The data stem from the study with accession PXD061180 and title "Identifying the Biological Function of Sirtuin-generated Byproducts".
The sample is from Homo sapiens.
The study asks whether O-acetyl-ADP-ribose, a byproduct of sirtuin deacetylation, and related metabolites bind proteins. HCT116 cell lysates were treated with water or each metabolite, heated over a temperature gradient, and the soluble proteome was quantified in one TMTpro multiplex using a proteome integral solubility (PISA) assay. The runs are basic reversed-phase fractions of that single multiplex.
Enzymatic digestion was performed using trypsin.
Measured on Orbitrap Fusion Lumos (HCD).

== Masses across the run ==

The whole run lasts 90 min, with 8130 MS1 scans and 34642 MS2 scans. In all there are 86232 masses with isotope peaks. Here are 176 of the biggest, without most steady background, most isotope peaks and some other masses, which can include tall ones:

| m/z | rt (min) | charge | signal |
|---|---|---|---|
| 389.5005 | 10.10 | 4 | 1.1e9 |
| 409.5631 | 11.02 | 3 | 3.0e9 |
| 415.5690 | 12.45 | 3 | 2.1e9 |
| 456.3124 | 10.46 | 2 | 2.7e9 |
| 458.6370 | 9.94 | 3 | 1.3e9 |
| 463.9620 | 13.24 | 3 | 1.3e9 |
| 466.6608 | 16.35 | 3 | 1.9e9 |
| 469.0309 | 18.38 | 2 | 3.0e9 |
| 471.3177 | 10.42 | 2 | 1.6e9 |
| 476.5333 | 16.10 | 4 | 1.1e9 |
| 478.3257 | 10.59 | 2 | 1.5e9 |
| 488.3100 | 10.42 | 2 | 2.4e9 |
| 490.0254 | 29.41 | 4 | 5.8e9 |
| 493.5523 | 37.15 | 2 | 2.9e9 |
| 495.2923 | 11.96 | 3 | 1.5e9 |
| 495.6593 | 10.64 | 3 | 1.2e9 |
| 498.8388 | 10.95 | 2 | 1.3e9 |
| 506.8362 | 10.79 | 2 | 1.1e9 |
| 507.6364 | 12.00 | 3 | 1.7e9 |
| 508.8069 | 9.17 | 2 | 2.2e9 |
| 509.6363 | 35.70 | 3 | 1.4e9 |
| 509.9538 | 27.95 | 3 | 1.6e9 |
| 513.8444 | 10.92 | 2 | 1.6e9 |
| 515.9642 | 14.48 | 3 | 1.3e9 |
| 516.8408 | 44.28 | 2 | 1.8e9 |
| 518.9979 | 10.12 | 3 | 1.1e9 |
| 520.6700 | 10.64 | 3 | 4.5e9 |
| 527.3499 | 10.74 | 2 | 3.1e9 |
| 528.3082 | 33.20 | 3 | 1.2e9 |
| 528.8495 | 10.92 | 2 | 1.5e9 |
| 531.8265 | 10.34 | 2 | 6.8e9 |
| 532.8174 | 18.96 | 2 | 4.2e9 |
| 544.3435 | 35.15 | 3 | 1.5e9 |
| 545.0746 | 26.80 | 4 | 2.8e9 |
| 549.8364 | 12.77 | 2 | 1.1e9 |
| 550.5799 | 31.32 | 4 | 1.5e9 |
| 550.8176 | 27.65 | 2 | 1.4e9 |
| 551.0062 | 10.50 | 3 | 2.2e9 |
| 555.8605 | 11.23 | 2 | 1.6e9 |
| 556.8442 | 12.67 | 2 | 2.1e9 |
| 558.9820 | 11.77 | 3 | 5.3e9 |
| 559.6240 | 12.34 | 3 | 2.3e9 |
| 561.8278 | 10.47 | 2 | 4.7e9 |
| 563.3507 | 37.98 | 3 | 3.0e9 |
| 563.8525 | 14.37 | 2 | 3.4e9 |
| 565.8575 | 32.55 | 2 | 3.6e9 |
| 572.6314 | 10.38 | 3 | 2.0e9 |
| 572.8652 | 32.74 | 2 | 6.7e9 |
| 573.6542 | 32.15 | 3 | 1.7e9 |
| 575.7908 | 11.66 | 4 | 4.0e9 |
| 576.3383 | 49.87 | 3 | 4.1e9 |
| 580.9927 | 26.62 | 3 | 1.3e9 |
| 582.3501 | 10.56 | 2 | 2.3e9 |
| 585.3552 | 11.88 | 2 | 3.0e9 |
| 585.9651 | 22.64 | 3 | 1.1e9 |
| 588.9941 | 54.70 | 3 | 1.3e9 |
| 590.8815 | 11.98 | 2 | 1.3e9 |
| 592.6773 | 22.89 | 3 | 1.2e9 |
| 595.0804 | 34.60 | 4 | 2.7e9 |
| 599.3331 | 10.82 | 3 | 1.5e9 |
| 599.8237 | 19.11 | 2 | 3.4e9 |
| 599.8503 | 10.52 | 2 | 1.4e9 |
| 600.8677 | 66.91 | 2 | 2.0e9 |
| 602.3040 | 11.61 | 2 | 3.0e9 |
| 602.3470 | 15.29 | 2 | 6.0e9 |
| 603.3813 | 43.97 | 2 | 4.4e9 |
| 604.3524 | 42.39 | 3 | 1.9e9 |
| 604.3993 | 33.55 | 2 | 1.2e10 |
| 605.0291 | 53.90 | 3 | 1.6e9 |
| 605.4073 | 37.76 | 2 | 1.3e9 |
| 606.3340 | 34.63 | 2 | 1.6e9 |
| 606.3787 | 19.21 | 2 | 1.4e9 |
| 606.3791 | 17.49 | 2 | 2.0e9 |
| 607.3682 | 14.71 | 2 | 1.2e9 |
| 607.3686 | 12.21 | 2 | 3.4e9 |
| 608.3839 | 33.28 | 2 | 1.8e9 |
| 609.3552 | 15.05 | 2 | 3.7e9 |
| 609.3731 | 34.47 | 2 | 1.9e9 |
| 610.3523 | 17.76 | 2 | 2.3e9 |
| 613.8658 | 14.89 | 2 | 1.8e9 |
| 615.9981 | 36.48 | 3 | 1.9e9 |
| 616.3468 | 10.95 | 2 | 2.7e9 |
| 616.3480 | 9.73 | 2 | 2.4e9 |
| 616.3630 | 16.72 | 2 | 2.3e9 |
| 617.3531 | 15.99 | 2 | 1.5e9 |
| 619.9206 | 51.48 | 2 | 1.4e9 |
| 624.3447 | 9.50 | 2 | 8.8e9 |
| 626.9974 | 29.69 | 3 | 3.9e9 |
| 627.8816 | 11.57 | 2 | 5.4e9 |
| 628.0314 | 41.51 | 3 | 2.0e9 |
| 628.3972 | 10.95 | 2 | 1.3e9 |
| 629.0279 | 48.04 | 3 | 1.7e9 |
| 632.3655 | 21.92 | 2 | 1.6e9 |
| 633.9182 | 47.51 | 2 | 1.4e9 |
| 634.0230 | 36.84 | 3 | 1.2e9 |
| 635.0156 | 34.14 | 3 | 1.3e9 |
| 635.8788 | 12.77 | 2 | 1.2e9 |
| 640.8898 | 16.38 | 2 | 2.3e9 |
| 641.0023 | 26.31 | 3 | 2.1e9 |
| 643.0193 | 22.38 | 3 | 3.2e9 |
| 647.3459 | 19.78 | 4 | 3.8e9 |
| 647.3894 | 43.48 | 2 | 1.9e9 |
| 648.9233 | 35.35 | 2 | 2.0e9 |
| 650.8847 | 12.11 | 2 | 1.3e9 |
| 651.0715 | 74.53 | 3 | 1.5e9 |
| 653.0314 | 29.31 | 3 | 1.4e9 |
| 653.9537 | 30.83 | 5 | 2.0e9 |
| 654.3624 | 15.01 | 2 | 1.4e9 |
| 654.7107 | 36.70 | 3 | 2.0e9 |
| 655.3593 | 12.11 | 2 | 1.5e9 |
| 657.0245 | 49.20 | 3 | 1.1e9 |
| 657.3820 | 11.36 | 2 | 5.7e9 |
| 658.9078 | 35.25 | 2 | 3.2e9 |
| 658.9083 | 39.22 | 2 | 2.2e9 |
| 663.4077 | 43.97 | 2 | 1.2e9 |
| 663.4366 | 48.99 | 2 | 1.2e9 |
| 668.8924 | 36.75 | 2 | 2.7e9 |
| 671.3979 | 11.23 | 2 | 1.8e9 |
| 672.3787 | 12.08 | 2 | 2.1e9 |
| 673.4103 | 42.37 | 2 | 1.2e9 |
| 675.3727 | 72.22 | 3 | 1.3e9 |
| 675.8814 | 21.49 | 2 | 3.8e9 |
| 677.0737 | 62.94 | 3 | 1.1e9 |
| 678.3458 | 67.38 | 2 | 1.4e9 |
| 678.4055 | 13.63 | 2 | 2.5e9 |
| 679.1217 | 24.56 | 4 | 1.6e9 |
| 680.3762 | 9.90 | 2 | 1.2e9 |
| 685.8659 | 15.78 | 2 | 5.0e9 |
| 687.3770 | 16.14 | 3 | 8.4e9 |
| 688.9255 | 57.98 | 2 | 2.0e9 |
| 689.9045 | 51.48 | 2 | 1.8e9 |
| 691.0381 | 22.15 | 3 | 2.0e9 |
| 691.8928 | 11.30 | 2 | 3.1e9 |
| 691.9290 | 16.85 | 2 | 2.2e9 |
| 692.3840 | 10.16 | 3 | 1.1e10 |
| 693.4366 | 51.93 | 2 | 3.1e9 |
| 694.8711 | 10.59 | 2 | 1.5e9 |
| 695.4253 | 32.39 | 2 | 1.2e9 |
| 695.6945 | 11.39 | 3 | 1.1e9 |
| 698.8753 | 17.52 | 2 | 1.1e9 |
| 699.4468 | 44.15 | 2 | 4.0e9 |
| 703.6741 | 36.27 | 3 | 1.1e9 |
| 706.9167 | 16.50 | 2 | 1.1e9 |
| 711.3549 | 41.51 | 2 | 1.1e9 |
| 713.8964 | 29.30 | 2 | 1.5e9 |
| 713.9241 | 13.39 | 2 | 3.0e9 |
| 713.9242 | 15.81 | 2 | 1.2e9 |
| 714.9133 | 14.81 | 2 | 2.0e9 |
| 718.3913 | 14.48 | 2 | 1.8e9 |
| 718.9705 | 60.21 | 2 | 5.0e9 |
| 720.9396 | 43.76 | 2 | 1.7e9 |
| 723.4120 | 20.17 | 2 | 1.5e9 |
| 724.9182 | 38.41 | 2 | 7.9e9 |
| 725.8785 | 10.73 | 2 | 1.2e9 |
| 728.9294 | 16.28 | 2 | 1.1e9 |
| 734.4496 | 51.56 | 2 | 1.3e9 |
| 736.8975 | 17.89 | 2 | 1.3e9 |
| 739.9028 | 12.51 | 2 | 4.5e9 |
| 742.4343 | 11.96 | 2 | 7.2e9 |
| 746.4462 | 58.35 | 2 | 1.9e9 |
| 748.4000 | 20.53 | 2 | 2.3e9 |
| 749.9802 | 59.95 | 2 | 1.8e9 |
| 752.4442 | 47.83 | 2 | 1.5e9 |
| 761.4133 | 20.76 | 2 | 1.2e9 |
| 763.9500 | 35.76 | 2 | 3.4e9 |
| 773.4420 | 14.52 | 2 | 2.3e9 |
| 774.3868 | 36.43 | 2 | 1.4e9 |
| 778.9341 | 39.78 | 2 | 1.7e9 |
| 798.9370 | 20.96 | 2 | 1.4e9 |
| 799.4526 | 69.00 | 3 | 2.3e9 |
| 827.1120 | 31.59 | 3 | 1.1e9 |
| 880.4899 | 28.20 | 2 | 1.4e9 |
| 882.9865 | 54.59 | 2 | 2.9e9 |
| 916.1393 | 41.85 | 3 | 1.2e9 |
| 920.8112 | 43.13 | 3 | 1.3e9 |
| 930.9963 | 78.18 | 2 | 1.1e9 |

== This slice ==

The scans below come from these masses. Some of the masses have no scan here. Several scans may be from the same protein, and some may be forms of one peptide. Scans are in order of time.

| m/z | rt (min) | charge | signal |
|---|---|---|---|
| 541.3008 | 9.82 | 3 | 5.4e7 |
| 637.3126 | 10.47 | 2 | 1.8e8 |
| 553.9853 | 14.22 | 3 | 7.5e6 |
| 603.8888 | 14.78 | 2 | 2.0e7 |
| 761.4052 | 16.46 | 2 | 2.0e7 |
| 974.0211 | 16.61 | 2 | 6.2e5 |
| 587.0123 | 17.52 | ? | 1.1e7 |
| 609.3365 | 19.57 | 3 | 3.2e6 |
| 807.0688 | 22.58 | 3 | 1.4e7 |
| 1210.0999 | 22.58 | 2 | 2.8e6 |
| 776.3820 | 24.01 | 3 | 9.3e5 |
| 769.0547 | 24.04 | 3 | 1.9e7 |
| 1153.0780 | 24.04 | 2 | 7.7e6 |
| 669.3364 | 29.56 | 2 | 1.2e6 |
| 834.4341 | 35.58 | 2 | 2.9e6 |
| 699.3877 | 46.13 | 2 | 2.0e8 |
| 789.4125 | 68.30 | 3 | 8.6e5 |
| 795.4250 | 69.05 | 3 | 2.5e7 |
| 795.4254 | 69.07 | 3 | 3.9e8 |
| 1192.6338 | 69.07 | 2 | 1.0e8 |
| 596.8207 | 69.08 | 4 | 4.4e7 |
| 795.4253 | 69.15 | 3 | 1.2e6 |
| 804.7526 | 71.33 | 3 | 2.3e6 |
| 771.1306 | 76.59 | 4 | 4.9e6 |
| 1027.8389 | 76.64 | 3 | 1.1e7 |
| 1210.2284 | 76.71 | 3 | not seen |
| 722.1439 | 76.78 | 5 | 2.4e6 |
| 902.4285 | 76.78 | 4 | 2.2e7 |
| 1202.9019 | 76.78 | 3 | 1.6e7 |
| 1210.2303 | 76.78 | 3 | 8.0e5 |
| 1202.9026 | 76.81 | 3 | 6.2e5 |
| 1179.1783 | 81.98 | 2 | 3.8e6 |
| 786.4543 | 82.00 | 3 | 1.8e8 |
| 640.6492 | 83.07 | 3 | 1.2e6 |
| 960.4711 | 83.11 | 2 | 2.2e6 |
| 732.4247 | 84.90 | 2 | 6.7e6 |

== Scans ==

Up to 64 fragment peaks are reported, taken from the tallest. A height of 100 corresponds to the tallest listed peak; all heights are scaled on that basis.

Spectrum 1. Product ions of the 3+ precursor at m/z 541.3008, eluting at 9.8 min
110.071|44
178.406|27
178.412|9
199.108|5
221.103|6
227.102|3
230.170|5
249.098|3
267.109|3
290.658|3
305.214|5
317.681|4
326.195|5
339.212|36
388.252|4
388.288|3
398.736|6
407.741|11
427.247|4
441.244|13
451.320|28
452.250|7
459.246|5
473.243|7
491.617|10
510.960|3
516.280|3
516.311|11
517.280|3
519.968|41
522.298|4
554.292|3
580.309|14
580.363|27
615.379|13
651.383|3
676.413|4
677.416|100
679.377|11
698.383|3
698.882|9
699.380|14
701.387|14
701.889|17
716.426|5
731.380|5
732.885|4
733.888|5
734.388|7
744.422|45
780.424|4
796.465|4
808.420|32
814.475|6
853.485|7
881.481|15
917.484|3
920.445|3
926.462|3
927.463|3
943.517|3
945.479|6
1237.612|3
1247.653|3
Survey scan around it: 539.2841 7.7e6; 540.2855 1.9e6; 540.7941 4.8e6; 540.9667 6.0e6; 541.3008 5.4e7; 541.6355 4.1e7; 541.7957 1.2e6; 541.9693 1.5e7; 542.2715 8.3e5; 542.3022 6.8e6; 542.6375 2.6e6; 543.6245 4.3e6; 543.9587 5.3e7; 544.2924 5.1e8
Proposed peptide: (tmtpro)-M(ox)QVEHPEK(tmtpro), 99%
From: Procollagen galactosyltransferase 1 (COLGALT1, Q8NBJ5)
Matched peaks:
ion	m/z
y1	451.320
y2	580.363
y3	677.416
y3(2+)	339.212
y4	814.475
y4(2+)	407.741
y5	943.517
b1	452.250
b2	580.309
b3	679.377
b4	808.420
b5	945.479
b5(2+)	473.243
y4-18	796.465
y4-18(2+)	398.736
b2-64	516.311
b3-64	615.379
b4-64	744.422
b5-64	881.481
b5-18	927.463
a3	651.383
a4	780.424
a5	917.484
precursor-64(3+)	519.968
int PE-28	199.108
int PE	227.102
int EH-18	249.098
int EH	267.109
H immonium	110.071
tag ion	305.214

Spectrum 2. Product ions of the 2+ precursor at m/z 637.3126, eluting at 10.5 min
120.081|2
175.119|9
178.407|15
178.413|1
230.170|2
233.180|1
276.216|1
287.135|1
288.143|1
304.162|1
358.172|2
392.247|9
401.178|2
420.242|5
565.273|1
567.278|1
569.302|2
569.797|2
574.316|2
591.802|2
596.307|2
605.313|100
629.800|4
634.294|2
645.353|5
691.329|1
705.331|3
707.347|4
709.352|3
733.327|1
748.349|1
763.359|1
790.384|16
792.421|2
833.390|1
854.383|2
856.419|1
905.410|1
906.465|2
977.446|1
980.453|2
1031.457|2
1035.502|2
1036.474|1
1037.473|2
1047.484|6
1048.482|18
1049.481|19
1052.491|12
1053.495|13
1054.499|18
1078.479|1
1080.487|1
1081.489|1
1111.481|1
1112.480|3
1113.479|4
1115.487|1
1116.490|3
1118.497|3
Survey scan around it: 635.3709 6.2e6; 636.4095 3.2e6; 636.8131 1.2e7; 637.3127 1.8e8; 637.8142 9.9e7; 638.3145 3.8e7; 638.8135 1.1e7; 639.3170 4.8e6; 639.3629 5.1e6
Proposed peptide: (tmtpro)-DM(ox)AAFNER, 85% or something else, 15%
From: NADP-dependent malic enzyme (ME1, P48163)
Matched peaks:
ion	m/z
y1	175.119
y2	304.162
y4	565.273
y6	707.347
y7	854.383
b1	420.242
b2	567.278
b4	709.352
b5	856.419
y2-17	287.135
y3-17	401.178
y7-64	790.384
b3-64	574.316
b4-64	645.353
b5-64	792.421
b6-64	906.465
b7-64	1035.502
b7-18	1081.489
a1	392.247
precursor-64(2+)	605.313
F immonium	120.081

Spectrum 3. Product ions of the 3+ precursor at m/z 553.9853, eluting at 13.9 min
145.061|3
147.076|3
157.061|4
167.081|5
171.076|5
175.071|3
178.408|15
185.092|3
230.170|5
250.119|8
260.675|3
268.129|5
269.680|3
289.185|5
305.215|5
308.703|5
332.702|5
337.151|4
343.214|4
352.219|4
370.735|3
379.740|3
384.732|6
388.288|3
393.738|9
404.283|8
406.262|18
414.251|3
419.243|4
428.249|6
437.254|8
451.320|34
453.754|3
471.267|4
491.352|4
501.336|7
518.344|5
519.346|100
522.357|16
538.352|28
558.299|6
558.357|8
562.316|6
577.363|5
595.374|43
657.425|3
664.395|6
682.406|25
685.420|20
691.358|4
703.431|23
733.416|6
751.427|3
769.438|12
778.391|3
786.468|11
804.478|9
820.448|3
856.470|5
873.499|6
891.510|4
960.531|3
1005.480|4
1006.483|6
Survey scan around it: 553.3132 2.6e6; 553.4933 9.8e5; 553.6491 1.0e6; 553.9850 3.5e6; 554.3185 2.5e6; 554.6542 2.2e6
Proposed peptide: (tmtpro)-TLPSTSSSGSK(tmtpro), 99%
From: Nuclear factor 1 C-type (NFIC, P08651)
Matched peaks:
ion	m/z
y1	451.320
y2	538.352
y2(2+)	269.680
y3	595.374
y4	682.406
y5	769.438
y6	856.470
b1	406.262
b2	519.346
b4	703.431
b5	804.478
b6	891.510
y2-18(2+)	260.675
y3-18	577.363
y3-18(2+)	289.185
y4-18	664.395
y4-18(2+)	332.702
y5-18	751.427
b2-18	501.336
b4-18	685.420
b5-18	786.468
b6-18	873.499
b7-18	960.531
a2	491.352
int SG	145.061
int SS-28	147.076
int SS-18	157.061
int PS-18	167.081
int SS	175.071
int PS	185.092
tag ion	305.215

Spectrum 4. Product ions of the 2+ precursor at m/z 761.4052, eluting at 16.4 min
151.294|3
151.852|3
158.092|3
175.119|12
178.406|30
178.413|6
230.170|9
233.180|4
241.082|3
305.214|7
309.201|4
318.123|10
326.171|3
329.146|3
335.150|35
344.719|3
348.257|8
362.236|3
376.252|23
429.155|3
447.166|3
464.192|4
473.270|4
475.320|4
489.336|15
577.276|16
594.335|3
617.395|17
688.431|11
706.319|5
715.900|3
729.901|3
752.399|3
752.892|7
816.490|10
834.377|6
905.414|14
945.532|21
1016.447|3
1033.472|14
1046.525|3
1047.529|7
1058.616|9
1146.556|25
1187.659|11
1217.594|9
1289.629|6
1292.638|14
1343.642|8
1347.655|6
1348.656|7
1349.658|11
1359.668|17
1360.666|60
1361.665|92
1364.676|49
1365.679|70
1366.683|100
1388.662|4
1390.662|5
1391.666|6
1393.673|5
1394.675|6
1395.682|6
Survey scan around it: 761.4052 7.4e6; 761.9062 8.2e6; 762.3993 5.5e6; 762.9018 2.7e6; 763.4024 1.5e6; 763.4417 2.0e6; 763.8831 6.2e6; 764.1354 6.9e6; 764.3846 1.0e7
Proposed peptide: (tmtpro)-ALQAQEIEC(cam)R, 99%
From: Procollagen galactosyltransferase 1 (COLGALT1, Q8NBJ5)
Matched peaks:
ion	m/z
y1	175.119
y2	335.150
y3	464.192
y4	577.276
y5	706.319
y6	834.377
y7	905.414
y8	1033.472
y9	1146.556
b1	376.252
b2	489.336
b3	617.395
b4	688.431
b5	816.490
b6	945.532
b7	1058.616
b8	1187.659
y1-17	158.092
y2-17	318.123
y3-17	447.166
y8-17	1016.447
a1	348.257
precursor-18(2+)	752.399
precursor-17(2+)	752.892
int AQE	329.146
tag ion	305.214

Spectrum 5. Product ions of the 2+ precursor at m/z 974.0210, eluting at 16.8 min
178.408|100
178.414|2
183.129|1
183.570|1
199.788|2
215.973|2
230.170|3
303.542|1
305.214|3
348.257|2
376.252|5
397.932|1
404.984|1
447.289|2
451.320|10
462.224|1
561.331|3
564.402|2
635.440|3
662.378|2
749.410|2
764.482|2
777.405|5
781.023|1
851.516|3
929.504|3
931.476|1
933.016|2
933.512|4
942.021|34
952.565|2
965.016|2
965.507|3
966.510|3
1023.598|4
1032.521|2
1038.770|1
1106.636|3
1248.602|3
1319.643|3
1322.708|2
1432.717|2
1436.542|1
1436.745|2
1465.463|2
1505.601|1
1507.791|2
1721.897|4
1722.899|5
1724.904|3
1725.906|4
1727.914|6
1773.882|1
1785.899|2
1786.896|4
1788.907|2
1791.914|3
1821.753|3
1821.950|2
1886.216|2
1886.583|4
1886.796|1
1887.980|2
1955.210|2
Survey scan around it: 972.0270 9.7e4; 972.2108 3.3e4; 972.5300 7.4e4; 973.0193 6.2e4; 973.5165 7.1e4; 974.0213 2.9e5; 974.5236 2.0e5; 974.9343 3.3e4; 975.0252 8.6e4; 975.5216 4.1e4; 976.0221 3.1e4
Proposed peptide: (tmtpro)-AANTDM(ox)ATSEALK(tmtpro), 99%
From: Dynamin-1-like protein (DNM1L, O00429)
Matched peaks:
ion	m/z
y1	451.320
y2	564.402
y3	635.440
y4	764.482
y5	851.516
y6	952.565
y7	1023.598
b1	376.252
b2	447.289
b3	561.331
b4	662.378
b5	777.405
y8-64	1106.636
y10-64	1322.708
y11-64	1436.745
y12-64	1507.791
b7-64	931.476
b8-64	1032.521
b10-64	1248.602
b11-64	1319.643
b12-64	1432.717
a1	348.257
a5	749.410
precursor-64(2+)	942.021
precursor-18(2+)	965.016
precursor-17(2+)	965.507
tag ion	305.214

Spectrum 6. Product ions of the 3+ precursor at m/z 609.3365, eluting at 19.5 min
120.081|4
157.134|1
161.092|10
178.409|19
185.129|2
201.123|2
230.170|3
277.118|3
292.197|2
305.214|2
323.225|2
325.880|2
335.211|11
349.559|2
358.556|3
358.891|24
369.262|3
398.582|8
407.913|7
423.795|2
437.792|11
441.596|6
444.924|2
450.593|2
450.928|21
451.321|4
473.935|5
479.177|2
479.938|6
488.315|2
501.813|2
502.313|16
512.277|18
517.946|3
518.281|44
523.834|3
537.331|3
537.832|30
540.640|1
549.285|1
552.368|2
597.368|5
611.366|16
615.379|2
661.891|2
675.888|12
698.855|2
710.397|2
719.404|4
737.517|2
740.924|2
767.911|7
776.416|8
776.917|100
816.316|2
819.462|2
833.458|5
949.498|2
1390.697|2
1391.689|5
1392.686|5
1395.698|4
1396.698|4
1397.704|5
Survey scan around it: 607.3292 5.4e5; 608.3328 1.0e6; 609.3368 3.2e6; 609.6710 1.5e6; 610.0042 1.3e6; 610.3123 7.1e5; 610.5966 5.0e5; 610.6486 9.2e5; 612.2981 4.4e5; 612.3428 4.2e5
Proposed peptide: (tmtpro)-K(tmtpro)HEAFESDLAA, 99%
From: Alpha-actinin-4 (ACTN4, O43707) (or a close relative)
Matched peaks:
ion	m/z
y2	161.092
b1	737.517
b1(2+)	369.262
b2(2+)	437.792
b3(2+)	502.313
b4(2+)	537.832
b5(2+)	611.366
b6(2+)	675.888
b7(2+)	719.404
b8(2+)	776.917
b9(2+)	833.458
b7-18(2+)	710.397
b8-18(2+)	767.911
int LA-28	157.134
int LA	185.129
int FE	277.118
int FESD	479.177
F immonium	120.081
tag ion	305.214

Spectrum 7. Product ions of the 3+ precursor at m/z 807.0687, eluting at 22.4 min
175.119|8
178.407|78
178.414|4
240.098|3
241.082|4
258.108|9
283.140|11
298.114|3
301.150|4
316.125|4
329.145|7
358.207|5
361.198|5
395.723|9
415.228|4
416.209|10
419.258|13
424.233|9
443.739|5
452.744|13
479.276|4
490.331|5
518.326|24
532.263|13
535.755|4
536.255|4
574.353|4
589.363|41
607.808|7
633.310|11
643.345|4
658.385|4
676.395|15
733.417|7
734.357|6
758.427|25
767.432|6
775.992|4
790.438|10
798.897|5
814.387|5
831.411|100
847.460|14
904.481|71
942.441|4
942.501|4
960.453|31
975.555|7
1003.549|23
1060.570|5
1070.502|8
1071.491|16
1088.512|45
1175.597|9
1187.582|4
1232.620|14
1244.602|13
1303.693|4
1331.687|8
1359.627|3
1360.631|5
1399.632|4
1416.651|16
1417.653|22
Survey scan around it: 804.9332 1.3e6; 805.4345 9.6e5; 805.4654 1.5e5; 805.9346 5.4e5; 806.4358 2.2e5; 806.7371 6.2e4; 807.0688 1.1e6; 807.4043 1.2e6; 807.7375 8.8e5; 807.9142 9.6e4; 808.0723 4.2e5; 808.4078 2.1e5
Proposed peptide: (tmtpro)-NVASGGGGVGDGVQEPTTGNWR, 99%
From: Dynamin-1-like protein (DNM1L, O00429)
Matched peaks:
ion	m/z
y1	175.119
y2	361.198
y4	532.263
y5	633.310
y6	734.357
y7	831.411
y7(2+)	416.209
y8	960.453
y9	1088.512
y10	1187.582
y11	1244.602
y12	1359.627
y13	1416.651
b1	419.258
b2	518.326
b3	589.363
b4	676.395
b5	733.417
b6	790.438
b7	847.460
b8	904.481
b9	1003.549
b10	1060.570
b11	1175.597
b12	1232.620
b13	1331.687
y7-17	814.387
y8-18	942.441
y9-18	1070.502
y9-17	1071.491
y9-18(2+)	535.755
y13-17	1399.632
b4-18	658.385
a2	490.331
a9	975.555
a13	1303.693
int QE-18	240.098
int QE	258.108
int GVGD	329.145
y9-18(2+) M+1	536.255
y12 M+1	1360.631
y13 M+1	1417.653

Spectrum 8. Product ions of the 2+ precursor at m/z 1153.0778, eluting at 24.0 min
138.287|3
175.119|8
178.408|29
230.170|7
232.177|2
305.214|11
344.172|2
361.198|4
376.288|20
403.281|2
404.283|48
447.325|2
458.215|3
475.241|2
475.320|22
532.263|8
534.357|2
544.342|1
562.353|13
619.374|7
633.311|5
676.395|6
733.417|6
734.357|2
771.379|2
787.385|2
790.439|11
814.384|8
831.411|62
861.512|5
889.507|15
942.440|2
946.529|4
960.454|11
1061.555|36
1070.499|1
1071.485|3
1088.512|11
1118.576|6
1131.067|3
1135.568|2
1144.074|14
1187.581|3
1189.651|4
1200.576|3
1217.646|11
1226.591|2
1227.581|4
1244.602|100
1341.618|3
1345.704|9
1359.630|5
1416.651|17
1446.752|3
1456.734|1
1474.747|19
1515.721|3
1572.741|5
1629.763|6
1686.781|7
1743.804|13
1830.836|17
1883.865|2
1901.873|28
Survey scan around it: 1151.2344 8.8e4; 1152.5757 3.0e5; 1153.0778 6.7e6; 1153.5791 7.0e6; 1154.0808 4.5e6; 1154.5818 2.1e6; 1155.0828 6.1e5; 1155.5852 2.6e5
Against scan 7, this peptide measures about 114.04 Da lighter. Shared peaks include scan 7's y6, y7, y8, y9, y10, y11, y12 and y13. Shifted by that mass: scan 7's b2 to 404.283 (b1 here), b3 to 475.320 (b2 here), b4 to 562.353 (b3 here), b5 to 619.374 (b4 here), b6 to 676.395 (b5 here).
Proposed peptide: (tmtpro)-VASGGGGVGDGVQEPTTGNWR, 99%
From: Dynamin-1-like protein (DNM1L, O00429)
Matched peaks:
ion	m/z
y1	175.119
y2	361.198
y3	475.241
y4	532.263
y5	633.311
y6	734.357
y7	831.411
y8	960.454
y9	1088.512
y10	1187.581
y11	1244.602
y12	1359.630
y13	1416.651
y14	1515.721
y15	1572.741
y16	1629.763
y17	1686.781
y18	1743.804
y19	1830.836
y20	1901.873
b1	404.283
b2	475.320
b3	562.353
b4	619.374
b5	676.395
b6	733.417
b7	790.439
b8	889.507
b9	946.529
b10	1061.555
b11	1118.576
b12	1217.646
b13	1345.704
b14	1474.747
y2-17	344.172
y3-17	458.215
y7-17	814.384
y8-18	942.440
y9-18	1070.499
y9-17	1071.485
y11-18	1226.591
y11-17	1227.581
y12-18	1341.618
y20-18	1883.865
b3-18	544.342
b14-18	1456.734
a1	376.288
a2	447.325
a3	534.357
a8	861.512
a12	1189.651
a14	1446.752
precursor-18(2+)	1144.074
tag ion	305.214

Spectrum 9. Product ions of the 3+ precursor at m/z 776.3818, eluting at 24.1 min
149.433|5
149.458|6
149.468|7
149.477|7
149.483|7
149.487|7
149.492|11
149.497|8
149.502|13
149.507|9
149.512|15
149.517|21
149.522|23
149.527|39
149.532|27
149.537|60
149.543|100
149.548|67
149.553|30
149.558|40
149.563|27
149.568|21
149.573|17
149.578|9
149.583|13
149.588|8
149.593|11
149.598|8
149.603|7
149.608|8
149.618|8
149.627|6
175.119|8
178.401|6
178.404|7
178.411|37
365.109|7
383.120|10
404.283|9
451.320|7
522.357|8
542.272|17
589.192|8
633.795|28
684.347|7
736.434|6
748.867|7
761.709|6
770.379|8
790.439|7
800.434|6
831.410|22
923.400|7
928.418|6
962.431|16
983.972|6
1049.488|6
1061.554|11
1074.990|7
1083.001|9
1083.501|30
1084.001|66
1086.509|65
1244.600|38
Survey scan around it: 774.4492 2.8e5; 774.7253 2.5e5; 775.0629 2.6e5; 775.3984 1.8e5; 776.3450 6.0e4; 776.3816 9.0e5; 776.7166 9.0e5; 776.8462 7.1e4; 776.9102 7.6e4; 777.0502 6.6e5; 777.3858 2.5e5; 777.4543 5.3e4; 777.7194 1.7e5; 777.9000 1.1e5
Proposed peptide: (tmtpro)-VASGGGGVGDGVQEPTTGNWR, carrying a sodium ion in place of a proton (+21.982 Da) at an undetermined site, 40% or something else, 60%
From: Dynamin-1-like protein (DNM1L, O00429), if the peptide is right
Matched peaks:
ion	m/z
y1	175.119
y7	831.410
y11	1244.600
y20(2+)	962.431
b1	404.283
b7	790.439
precursor-18(3+)	770.379

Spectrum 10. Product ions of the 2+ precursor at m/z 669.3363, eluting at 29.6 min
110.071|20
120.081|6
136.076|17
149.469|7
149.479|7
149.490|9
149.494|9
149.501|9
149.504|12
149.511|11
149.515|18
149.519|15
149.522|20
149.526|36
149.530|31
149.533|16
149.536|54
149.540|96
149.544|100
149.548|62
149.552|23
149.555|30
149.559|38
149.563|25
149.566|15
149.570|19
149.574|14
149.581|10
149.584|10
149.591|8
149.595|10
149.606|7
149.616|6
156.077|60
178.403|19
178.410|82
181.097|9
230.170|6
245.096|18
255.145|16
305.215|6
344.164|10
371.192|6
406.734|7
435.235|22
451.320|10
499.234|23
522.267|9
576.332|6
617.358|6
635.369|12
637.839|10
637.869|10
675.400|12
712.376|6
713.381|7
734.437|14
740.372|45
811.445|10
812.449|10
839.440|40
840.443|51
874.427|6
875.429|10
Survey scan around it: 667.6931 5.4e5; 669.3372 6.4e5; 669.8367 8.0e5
Proposed peptide: (tmtpro)-GC(cam)FAVPM(ox)VH, 98%
From: Procollagen galactosyltransferase 1 (COLGALT1, Q8NBJ5)
Matched peaks:
ion	m/z
y1	156.077
y2	255.145
y4	499.234
b2	522.267
b4	740.372
b5	839.440
y4-64	435.235
a4	712.376
a5	811.445
H immonium	110.071
F immonium	120.081
tag ion	305.215
a5 M+1	812.449

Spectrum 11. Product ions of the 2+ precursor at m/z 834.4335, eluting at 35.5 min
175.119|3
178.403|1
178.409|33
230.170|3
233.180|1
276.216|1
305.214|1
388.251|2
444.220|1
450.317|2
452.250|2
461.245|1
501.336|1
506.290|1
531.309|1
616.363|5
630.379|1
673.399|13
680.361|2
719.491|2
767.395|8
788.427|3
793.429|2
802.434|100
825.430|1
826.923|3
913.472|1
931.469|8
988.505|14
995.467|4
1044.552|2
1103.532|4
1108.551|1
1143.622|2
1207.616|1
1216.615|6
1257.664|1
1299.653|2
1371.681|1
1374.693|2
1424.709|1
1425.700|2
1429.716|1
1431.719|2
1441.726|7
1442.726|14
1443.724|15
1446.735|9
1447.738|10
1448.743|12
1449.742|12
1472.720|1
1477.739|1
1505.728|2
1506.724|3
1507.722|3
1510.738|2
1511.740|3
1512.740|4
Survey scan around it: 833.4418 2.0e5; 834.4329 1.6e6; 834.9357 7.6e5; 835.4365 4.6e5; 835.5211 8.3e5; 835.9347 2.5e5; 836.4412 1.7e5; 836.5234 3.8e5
Proposed peptide: (tmtpro)-M(ox)LDAEDIVNTAR, 99%
From: Alpha-actinin-4 (ACTN4, O43707)
Matched peaks:
ion	m/z
y1	175.119
y4	461.245
y6	673.399
y7	788.427
y9	988.505
y10	1103.532
y11	1216.615
b1	452.250
b3	680.361
b6	995.467
b7	1108.551
b8	1207.616
y4-17	444.220
b2-64	501.336
b3-64	616.363
b6-64	931.469
b7-64	1044.552
b8-64	1143.622
b9-64	1257.664
precursor-64(2+)	802.434
precursor-18(2+)	825.430
tag ion	305.214

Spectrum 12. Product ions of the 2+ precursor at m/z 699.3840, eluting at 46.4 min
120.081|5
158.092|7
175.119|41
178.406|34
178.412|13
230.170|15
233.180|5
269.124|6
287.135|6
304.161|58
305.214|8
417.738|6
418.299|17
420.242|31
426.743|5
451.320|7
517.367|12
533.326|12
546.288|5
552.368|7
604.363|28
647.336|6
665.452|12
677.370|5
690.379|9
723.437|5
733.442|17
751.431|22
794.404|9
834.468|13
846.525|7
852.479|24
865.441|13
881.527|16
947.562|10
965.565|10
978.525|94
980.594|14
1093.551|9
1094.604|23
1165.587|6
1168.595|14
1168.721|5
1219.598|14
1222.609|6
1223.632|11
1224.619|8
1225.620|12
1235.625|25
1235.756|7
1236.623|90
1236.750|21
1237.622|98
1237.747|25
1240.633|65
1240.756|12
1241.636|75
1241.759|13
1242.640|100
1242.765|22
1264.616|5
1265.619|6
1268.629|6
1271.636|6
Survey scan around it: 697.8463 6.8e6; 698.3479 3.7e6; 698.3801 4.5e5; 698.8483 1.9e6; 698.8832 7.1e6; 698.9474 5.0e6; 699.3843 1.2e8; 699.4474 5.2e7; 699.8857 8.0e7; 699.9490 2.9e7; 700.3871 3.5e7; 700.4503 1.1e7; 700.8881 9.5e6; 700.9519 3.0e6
Proposed peptide: (tmtpro)-DLAFTLEER, 99%
From: NADP-dependent malic enzyme (ME1, P48163)
Matched peaks:
ion	m/z
y1	175.119
y2	304.161
y4	546.288
y5	647.336
y6	794.404
y7	865.441
y8	978.525
b1	420.242
b2	533.326
b3	604.363
b4	751.431
b5	852.479
b6	965.565
b7	1094.604
y1-17	158.092
y2-17	287.135
b5-18	834.468
a4	723.437
precursor-18(2+)	690.379
F immonium	120.081
tag ion	305.214

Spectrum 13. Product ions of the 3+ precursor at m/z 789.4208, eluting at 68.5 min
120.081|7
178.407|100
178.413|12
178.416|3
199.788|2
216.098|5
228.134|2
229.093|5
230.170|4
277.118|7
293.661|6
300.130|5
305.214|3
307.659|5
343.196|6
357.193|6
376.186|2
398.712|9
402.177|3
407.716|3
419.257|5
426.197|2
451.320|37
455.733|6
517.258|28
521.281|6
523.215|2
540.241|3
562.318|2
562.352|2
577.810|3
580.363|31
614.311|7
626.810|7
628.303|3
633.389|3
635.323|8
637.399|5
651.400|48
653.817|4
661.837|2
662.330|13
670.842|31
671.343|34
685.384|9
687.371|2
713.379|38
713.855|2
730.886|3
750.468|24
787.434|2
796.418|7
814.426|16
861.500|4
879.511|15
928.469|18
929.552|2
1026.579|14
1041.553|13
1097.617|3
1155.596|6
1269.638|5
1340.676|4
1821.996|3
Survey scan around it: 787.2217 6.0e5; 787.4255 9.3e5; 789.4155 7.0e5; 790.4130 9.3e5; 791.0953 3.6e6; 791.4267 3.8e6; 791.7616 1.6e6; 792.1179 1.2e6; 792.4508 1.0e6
Proposed peptide: (tmtpro)-D(-h2o)DPVTNLNNAFEVAEK(tmtpro), 45% or (tmtpro)-DD(-h2o)PVTNLNNAFEVAEK(tmtpro), 45%
From: Alpha-actinin-4 (ACTN4, O43707)
Matched peaks under the best match:
ion	m/z
y1	451.320
y2	580.363
y3	651.400
y4	750.468
y5	879.511
y6	1026.579
y7	1097.617
b2	517.258
b3	614.311
b4	713.379
b5	814.426
b6	928.469
b7	1041.553
b8	1155.596
b9	1269.638
b10	1340.676
y2-18	562.352
y3-18	633.389
y5-18	861.500
b5-18	796.418
a4	685.384
int TN	216.098
int NL	228.134
int NN	229.093
int FE	277.118
int NNA	300.130
int FEV	376.186
F immonium	120.081
tag ion	305.214

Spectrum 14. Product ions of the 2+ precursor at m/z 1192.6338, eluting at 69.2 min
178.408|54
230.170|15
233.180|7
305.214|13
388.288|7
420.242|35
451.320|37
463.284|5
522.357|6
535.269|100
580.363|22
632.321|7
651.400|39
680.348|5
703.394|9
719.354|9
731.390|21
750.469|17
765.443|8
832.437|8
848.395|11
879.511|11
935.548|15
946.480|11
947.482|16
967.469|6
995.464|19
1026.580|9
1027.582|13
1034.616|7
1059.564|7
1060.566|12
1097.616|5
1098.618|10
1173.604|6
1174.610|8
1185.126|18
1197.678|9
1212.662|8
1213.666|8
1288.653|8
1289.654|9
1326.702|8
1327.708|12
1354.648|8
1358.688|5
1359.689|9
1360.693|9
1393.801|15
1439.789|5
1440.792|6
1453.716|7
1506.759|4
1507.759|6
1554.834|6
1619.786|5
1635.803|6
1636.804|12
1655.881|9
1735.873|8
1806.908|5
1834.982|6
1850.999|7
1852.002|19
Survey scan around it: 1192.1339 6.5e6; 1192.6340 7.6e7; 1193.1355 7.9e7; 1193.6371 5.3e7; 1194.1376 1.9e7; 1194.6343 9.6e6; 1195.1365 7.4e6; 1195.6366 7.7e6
Proposed peptide: (tmtpro)-DDPVTNLNNAFEVAEK(tmtpro), 99%
From: Alpha-actinin-4 (ACTN4, O43707)
Matched peaks:
ion	m/z
y1	451.320
y2	580.363
y3	651.400
y4	750.469
y5	879.511
y6	1026.580
y7	1097.616
b1	420.242
b2	535.269
b3	632.321
b4	731.390
b5	832.437
b6	946.480
b7	1059.564
b8	1173.604
b10	1358.688
a4	703.394
tag ion	305.214

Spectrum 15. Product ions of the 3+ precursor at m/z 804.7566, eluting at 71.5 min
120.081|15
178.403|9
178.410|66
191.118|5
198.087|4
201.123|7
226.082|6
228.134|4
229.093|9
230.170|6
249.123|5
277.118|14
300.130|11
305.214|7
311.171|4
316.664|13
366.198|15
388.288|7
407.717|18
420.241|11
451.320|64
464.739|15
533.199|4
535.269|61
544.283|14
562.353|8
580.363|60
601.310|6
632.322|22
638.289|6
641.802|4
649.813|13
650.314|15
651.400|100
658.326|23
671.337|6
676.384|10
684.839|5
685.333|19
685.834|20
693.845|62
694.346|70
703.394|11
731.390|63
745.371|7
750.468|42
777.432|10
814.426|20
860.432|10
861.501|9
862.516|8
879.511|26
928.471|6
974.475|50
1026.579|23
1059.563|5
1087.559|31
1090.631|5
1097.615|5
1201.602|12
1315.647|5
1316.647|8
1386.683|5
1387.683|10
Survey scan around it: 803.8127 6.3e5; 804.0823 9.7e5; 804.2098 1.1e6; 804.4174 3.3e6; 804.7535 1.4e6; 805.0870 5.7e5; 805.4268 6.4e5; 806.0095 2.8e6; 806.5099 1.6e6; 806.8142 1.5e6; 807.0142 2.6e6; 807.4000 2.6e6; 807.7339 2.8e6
Relative to scan 14, the neutral mass is about 27.99 Da heavier. Shared peaks include that scan's b4, y1, y2, y3, y4, y5, y6 and y7. Moved by the same mass: scan 14's b5 to 860.432, b6 to 974.475, b7 to 1087.559, b8 to 1201.602, b10 to 1386.683.
Proposed peptide: (tmtpro)-DDPVT(fo)NLNNAFEVAEK(tmtpro), 85% or something else, 15%
From: Alpha-actinin-4 (ACTN4, O43707)
Matched peaks:
ion	m/z
y1	451.320
y2	580.363
y3	651.400
y4	750.468
y5	879.511
y6	1026.579
y7	1097.615
b1	420.241
b2	535.269
b3	632.322
b4	731.390
b5	860.432
b6	974.475
b7	1087.559
b8	1201.602
b9	1315.647
b10	1386.683
y2-18	562.353
y5-18	861.501
a4	703.394
a7	1059.563
int NL	228.134
int NN	229.093
int FE-28	249.123
int FE	277.118
int NNA	300.130
F immonium	120.081
tag ion	305.214
b9 M+1	1316.647

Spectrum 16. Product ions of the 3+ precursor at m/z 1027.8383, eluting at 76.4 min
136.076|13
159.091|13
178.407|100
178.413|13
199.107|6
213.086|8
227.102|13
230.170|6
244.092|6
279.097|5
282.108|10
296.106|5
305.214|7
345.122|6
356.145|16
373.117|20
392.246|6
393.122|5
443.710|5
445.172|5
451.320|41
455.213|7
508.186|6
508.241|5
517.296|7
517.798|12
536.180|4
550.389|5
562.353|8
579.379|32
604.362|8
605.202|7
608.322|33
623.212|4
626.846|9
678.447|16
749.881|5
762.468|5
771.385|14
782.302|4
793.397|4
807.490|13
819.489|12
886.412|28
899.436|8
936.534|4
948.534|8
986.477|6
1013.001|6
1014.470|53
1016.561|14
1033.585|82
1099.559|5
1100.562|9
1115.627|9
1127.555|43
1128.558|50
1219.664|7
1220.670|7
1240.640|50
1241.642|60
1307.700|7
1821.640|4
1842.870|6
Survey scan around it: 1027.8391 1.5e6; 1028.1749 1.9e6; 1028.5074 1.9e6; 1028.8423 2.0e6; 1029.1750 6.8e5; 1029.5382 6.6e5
Proposed peptide: (tmtpro)-STDYDQILPDC(cam)YSWPEEVQK(tmtpro), 99%
From: NADP-dependent malic enzyme (ME1, P48163)
Matched peaks:
ion	m/z
y1	451.320
y2	579.379
y3	678.447
y4	807.490
y5	936.534
y6	1033.585
y6(2+)	517.296
y7	1219.664
b1	392.246
b3	608.322
b4	771.385
b5	886.412
b6	1014.470
b7	1127.555
b8	1240.640
y2-17	562.353
y6-17	1016.561
a6	986.477
a7	1099.559
int PE-28	199.107
int PD	213.086
int PE	227.102
int DQ	244.092
int DY	279.097
int PEE	356.145
int PDC(cam)	373.117
int PEEV	455.213
int PDC(cam)Y	536.180
int PDC(cam)YS	623.212
Y immonium	136.076
W immonium	159.091
tag ion	305.214
b7 M+1	1128.558
y7 M+1	1220.670
b8 M+1	1241.642

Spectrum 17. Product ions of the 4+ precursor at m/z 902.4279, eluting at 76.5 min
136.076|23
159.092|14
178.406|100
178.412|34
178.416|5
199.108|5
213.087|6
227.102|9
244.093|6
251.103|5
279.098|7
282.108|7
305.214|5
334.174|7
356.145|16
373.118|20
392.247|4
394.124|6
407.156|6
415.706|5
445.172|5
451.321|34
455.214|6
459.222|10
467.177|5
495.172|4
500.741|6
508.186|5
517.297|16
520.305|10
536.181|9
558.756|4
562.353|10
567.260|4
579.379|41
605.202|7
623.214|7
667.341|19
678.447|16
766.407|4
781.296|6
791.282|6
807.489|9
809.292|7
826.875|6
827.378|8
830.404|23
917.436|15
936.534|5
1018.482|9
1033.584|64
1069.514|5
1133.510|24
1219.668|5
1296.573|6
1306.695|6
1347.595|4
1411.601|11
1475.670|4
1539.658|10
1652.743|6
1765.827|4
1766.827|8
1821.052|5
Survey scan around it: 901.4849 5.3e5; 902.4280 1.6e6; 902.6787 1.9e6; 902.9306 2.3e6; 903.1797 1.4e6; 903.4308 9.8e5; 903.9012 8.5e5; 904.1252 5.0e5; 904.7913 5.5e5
Against scan 16, this peptide measures about 525.19 Da heavier. Shared peaks include that scan's y1, y2, y3, y4, y5, y6, y6(2+) and y7. Moved by the same mass: scan 16's b3 to 1133.510 (b7 here), b4 to 1296.573 (b8 here), b5 to 1411.601 (b9 here), b6 to 1539.658 (b10 here), b7 to 1652.743 (b11 here).
Proposed peptide: (tmtpro)-SQM(ox)YSTDYDQILPDC(cam)YSWPEEVQK(tmtpro), 99%
From: NADP-dependent malic enzyme (ME1, P48163)
Matched peaks:
ion	m/z
y1	451.321
y2	579.379
y3	678.447
y4	807.489
y5	936.534
y6	1033.584
y6(2+)	517.297
y7	1219.668
y8	1306.695
b1	392.247
b2	520.305
b3	667.341
b4	830.404
b5	917.436
b6	1018.482
b7	1133.510
b8	1296.573
b9	1411.601
b10	1539.658
b11	1652.743
b12	1765.827
y2-17	562.353
b4-64	766.407
b7-64	1069.514
b9-64	1347.595
b10-64	1475.670
int PE-28	199.108
int PD	213.087
int PE	227.102
int DQ	244.093
int YS	251.103
int DY	279.098
int PEE	356.145
int PDC(cam)	373.118
int DYD	394.124
int YDQ	407.156
int PEEV	455.214
int YSTD	467.177
int TDYD	495.172
int PDC(cam)Y	536.181
int PDC(cam)YS	623.214
int PDC(cam)YSW	809.292
Y immonium	136.076
W immonium	159.092
tag ion	305.214

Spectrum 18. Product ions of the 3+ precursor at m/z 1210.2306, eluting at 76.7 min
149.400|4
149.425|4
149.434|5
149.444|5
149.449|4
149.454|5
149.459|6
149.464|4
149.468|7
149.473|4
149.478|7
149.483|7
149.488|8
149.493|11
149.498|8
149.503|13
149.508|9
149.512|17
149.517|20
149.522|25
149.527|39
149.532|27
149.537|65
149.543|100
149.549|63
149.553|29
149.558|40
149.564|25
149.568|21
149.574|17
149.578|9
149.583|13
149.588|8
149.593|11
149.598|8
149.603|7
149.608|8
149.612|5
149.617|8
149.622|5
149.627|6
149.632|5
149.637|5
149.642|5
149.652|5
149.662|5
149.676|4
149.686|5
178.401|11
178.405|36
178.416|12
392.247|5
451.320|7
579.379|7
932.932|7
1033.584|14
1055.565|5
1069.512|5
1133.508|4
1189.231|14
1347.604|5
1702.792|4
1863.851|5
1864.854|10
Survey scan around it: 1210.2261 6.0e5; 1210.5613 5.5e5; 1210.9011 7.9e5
Proposed peptide: (tmtpro)-SQM(ox)YSTDYDQILPDC(cam)YSWPEEVQK(tmtpro) plus a sodium ion in place of a proton (+21.982 Da), site not determined, 40% or something else, 60%
From: NADP-dependent malic enzyme (ME1, P48163), if the peptide is right
Matched peaks:
ion	m/z
y1	451.320
y2	579.379
y6	1055.565
y12	1863.851
b1	392.247
b7	1133.508
b7-64	1069.512
b9-64	1347.604
y12 M+1	1864.854

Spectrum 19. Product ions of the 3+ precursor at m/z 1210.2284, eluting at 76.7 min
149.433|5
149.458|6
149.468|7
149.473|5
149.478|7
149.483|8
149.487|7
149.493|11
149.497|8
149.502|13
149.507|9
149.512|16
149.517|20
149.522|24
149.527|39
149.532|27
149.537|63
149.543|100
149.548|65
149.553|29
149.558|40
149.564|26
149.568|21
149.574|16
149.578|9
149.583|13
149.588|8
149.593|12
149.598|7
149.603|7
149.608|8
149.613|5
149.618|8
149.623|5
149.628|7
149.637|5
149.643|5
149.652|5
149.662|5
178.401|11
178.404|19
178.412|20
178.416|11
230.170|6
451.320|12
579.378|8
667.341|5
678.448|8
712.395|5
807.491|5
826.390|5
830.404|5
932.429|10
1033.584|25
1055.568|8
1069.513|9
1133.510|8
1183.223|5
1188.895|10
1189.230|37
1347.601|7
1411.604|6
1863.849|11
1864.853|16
Proposed peptide: (tmtpro)-SQM(ox)YSTDYDQILPDC(cam)YSWPEEVQK(tmtpro) with a sodium ion in place of a proton (+21.982 Da) (unlocalised), 40% or something else, 60%
From: NADP-dependent malic enzyme (ME1, P48163), if the peptide is right
Matched peaks:
ion	m/z
y1	451.320
y2	579.378
y3	678.448
y4	807.491
y6	1055.568
y10(2+)	826.390
y12	1863.849
y12(2+)	932.429
b3	667.341
b4	830.404
b7	1133.510
b9	1411.604
b7-64	1069.513
b9-64	1347.601
precursor-64(3+)	1188.895
precursor-64(3+) M+1	1189.230
y12 M+1	1864.853

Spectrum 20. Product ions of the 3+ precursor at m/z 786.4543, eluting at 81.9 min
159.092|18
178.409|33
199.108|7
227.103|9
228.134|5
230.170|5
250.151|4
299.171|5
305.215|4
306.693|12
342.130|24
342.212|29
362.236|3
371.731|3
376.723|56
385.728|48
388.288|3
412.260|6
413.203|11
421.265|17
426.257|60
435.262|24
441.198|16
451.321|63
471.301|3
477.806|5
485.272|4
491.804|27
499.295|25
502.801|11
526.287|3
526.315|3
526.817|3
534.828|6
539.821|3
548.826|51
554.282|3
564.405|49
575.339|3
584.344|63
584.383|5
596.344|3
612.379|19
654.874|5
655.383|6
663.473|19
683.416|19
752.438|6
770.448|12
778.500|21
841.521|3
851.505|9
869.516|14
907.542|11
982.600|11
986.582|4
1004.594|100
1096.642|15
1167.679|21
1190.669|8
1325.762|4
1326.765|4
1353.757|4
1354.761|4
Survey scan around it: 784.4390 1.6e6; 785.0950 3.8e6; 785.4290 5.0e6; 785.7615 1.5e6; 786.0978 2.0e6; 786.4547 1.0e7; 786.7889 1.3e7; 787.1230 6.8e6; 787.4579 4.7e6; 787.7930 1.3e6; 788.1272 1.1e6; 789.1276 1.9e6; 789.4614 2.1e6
Proposed peptide: (tmtpro)-GHIASVLNAWPEDVIK(tmtpro), 99%
From: NADP-dependent malic enzyme (ME1, P48163)
Matched peaks:
ion	m/z
y1	451.321
y2	564.405
y3	663.473
y4	778.500
y5	907.542
y6	1004.594
y6(2+)	502.801
y7	1190.669
b1	362.236
b2	499.295
b2(2+)	250.151
b3	612.379
b3(2+)	306.693
b4	683.416
b4(2+)	342.212
b5	770.448
b5(2+)	385.728
b6	869.516
b6(2+)	435.262
b7	982.600
b7(2+)	491.804
b8	1096.642
b8(2+)	548.826
b9	1167.679
b9(2+)	584.344
b10	1353.757
y6-18	986.582
b5-18	752.438
b5-18(2+)	376.723
b6-18	851.505
b6-18(2+)	426.257
b8-18(2+)	539.821
b9-18(2+)	575.339
a2	471.301
a3	584.383
a6	841.521
a10	1325.762
int PE-28	199.108
int PE	227.103
int LN	228.134
int LNA	299.171
int PED	342.130
int PEDV	441.198
int PEDVI	554.282
W immonium	159.092
tag ion	305.215
a10 M+1	1326.765
b10 M+1	1354.761

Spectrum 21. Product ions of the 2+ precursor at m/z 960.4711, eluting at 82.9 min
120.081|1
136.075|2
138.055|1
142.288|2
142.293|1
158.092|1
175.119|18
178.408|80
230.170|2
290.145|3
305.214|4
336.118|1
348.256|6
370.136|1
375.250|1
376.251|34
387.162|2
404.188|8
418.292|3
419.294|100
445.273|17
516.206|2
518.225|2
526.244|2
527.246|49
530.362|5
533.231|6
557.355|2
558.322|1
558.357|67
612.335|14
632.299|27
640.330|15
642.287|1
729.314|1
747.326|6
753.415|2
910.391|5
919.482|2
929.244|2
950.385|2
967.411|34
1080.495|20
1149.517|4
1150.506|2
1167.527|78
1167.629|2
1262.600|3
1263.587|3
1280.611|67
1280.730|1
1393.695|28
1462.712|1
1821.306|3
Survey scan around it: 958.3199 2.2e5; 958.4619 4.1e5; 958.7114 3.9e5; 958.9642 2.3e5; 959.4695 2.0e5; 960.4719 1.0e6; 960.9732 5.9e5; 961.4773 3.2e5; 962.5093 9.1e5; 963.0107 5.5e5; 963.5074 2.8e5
Proposed peptide: (tmtpro)-AC(triox)LISLGYDVENDR, 90%
From: Alpha-actinin-4 (ACTN4, O43707)
Matched peaks:
ion	m/z
y1	175.119
y2	290.145
y3	404.188
y4	533.231
y5	632.299
y6	747.326
y7	910.391
y8	967.411
y9	1080.495
y10	1167.527
y11	1280.611
y12	1393.695
b1	376.251
b2	527.246
b3	640.330
b4	753.415
y1-17	158.092
y3-17	387.162
y4-17	516.206
y6-18	729.314
y8-17	950.385
y10-18	1149.517
y10-17	1150.506
y11-18	1262.600
y11-17	1263.587
a1	348.256
a3	612.335
int GYD	336.118
Y immonium	136.075
tag ion	305.214

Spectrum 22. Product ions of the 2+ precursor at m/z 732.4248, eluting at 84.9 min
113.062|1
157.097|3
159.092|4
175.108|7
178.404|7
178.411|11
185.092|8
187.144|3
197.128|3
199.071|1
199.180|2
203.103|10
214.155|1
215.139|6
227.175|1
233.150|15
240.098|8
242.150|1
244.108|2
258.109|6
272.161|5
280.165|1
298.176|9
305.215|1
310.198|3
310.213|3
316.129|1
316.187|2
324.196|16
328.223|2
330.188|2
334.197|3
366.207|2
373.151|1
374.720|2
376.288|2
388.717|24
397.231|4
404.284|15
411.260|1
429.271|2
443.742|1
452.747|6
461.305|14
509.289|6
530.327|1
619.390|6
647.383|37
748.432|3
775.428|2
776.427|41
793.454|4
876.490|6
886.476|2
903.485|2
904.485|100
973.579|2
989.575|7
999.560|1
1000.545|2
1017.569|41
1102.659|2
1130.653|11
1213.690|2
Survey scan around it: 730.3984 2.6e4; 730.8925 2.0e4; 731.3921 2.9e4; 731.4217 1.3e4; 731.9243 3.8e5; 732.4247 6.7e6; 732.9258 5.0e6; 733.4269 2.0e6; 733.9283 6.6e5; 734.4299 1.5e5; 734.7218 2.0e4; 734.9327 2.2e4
Proposed peptide: (tmtpro)-VGWEQLLTTI, 99%
From: Alpha-actinin-4 (ACTN4, O43707) (or a close relative)
Matched peaks:
ion	m/z
y2	233.150
y3	334.197
b1	404.284
b2	461.305
b3	647.383
b4	776.427
b5	904.485
b6	1017.569
b7	1130.653
y2-18	215.139
y3-18	316.187
y4-18	429.271
b5-18	886.476
b6-18	999.560
b6-17	1000.545
b8-18	1213.690
a1	376.288
a3	619.390
a4	748.432
a5	876.490
a6	989.575
a7	1102.659
int TT-28	175.108
int TT-18	185.092
int LL-28	199.180
int TT	203.103
int QL-28	214.155
int LL	227.175
int EQ-18	240.098
int QL	242.150
int GW	244.108
int EQ	258.109
int LLT-18	310.213
int WE	316.129
int LLT	328.223
int GWE	373.151
W immonium	159.092
tag ion	305.215

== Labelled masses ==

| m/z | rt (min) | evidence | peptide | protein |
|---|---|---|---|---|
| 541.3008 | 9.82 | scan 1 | (tmtpro)-M(ox)QVEHPEK(tmtpro) | COLGALT1 |
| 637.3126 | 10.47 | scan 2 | (tmtpro)-DM(ox)AAFNER | ME1 |
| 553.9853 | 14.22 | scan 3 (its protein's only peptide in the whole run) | (tmtpro)-TLPSTSSSGSK(tmtpro) | NFIC (rests on one peptide) |
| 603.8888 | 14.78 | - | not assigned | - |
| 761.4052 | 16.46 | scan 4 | (tmtpro)-ALQAQEIEC(cam)R | COLGALT1 |
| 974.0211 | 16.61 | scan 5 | (tmtpro)-AANTDM(ox)ATSEALK(tmtpro) | DNM1L |
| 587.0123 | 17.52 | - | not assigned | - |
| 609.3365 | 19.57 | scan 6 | (tmtpro)-K(tmtpro)HEAFESDLAA | ACTN4 (or a close relative) |
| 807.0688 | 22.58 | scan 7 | (tmtpro)-NVASGGGGVGDGVQEPTTGNWR | DNM1L |
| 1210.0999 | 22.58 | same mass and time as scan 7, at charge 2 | (tmtpro)-NVASGGGGVGDGVQEPTTGNWR | DNM1L |
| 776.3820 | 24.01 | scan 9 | (tmtpro)-VASGGGGVGDGVQEPTTGNWR and a sodium ion in place of a proton (+21.982 Da), position not fixed by the fragments (only a guess) | DNM1L, if the peptide is right |
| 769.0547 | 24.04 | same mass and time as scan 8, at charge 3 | (tmtpro)-VASGGGGVGDGVQEPTTGNWR | DNM1L |
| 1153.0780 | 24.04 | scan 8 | (tmtpro)-VASGGGGVGDGVQEPTTGNWR | DNM1L |
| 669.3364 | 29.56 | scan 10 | (tmtpro)-GC(cam)FAVPM(ox)VH | COLGALT1 |
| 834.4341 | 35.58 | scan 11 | (tmtpro)-M(ox)LDAEDIVNTAR | ACTN4 |
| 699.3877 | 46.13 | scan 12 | (tmtpro)-DLAFTLEER | ME1 |
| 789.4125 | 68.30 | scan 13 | (tmtpro)-D(-h2o)DPVTNLNNAFEVAEK(tmtpro) (site uncertain) | ACTN4 |
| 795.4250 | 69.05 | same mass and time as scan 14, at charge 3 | (tmtpro)-DDPVTNLNNAFEVAEK(tmtpro) | ACTN4 |
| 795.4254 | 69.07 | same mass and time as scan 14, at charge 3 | (tmtpro)-DDPVTNLNNAFEVAEK(tmtpro) | ACTN4 |
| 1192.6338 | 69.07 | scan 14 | (tmtpro)-DDPVTNLNNAFEVAEK(tmtpro) | ACTN4 |
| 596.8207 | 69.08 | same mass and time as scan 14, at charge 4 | (tmtpro)-DDPVTNLNNAFEVAEK(tmtpro) | ACTN4 |
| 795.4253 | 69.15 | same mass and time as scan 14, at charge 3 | (tmtpro)-DDPVTNLNNAFEVAEK(tmtpro) | ACTN4 |
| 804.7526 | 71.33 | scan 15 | (tmtpro)-DDPVT(fo)NLNNAFEVAEK(tmtpro) | ACTN4 |
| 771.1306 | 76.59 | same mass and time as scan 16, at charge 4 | (tmtpro)-STDYDQILPDC(cam)YSWPEEVQK(tmtpro) | ME1 |
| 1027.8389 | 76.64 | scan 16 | (tmtpro)-STDYDQILPDC(cam)YSWPEEVQK(tmtpro) | ME1 |
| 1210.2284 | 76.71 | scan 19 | (tmtpro)-SQM(ox)YSTDYDQILPDC(cam)YSWPEEVQK(tmtpro) with a sodium ion in place of a proton (+21.982 Da) (unlocalised) (only a guess) | ME1, if the peptide is right |
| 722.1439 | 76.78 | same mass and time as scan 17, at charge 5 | (tmtpro)-SQM(ox)YSTDYDQILPDC(cam)YSWPEEVQK(tmtpro) | ME1 |
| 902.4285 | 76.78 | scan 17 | (tmtpro)-SQM(ox)YSTDYDQILPDC(cam)YSWPEEVQK(tmtpro) | ME1 |
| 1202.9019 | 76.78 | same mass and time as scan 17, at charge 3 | (tmtpro)-SQM(ox)YSTDYDQILPDC(cam)YSWPEEVQK(tmtpro) | ME1 |
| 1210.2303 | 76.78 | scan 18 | (tmtpro)-SQM(ox)YSTDYDQILPDC(cam)YSWPEEVQK(tmtpro) and a sodium ion in place of a proton (+21.982 Da), position not fixed by the fragments (only a guess) | ME1, if the peptide is right |
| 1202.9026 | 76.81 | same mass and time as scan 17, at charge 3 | (tmtpro)-SQM(ox)YSTDYDQILPDC(cam)YSWPEEVQK(tmtpro) | ME1 |
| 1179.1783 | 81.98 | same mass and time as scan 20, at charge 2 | (tmtpro)-GHIASVLNAWPEDVIK(tmtpro) | ME1 |
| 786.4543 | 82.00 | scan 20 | (tmtpro)-GHIASVLNAWPEDVIK(tmtpro) | ME1 |
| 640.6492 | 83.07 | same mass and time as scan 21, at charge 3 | (tmtpro)-AC(triox)LISLGYDVENDR | ACTN4 |
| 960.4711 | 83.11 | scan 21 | (tmtpro)-AC(triox)LISLGYDVENDR | ACTN4 |
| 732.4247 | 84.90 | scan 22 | (tmtpro)-VGWEQLLTTI | ACTN4 (or a close relative) |

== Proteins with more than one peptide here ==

- Scans 1, 4 and 10: 3 peptides of Procollagen galactosyltransferase 1 (COLGALT1, Q8NBJ5). These scans cover residues 227-235, 361-370 and 472-479 of its 622 residues.
- Scans 2, 12, 16, 17 and 20: 5 peptides of NADP-dependent malic enzyme (ME1, P48163). These scans cover residues 27-35, 131-146, 393-400 and 542-565 of its 572 residues. Scans 18 and 19 may belong here too.
- Scans 5, 7 and 8: 3 peptides of Dynamin-1-like protein (DNM1L, O00429). These scans cover residues 186-198 and 569-590 of its 736 residues. Scan 9 may belong here too.
- Scans 6, 11, 13, 14, 15, 21 and 22: 5 peptides of Alpha-actinin-4 (ACTN4, O43707). These scans cover residues 218-233, 240-251, 455-465, 734-743 and 792-805 of its 911 residues. 2 of the peptides could also come from a close relative.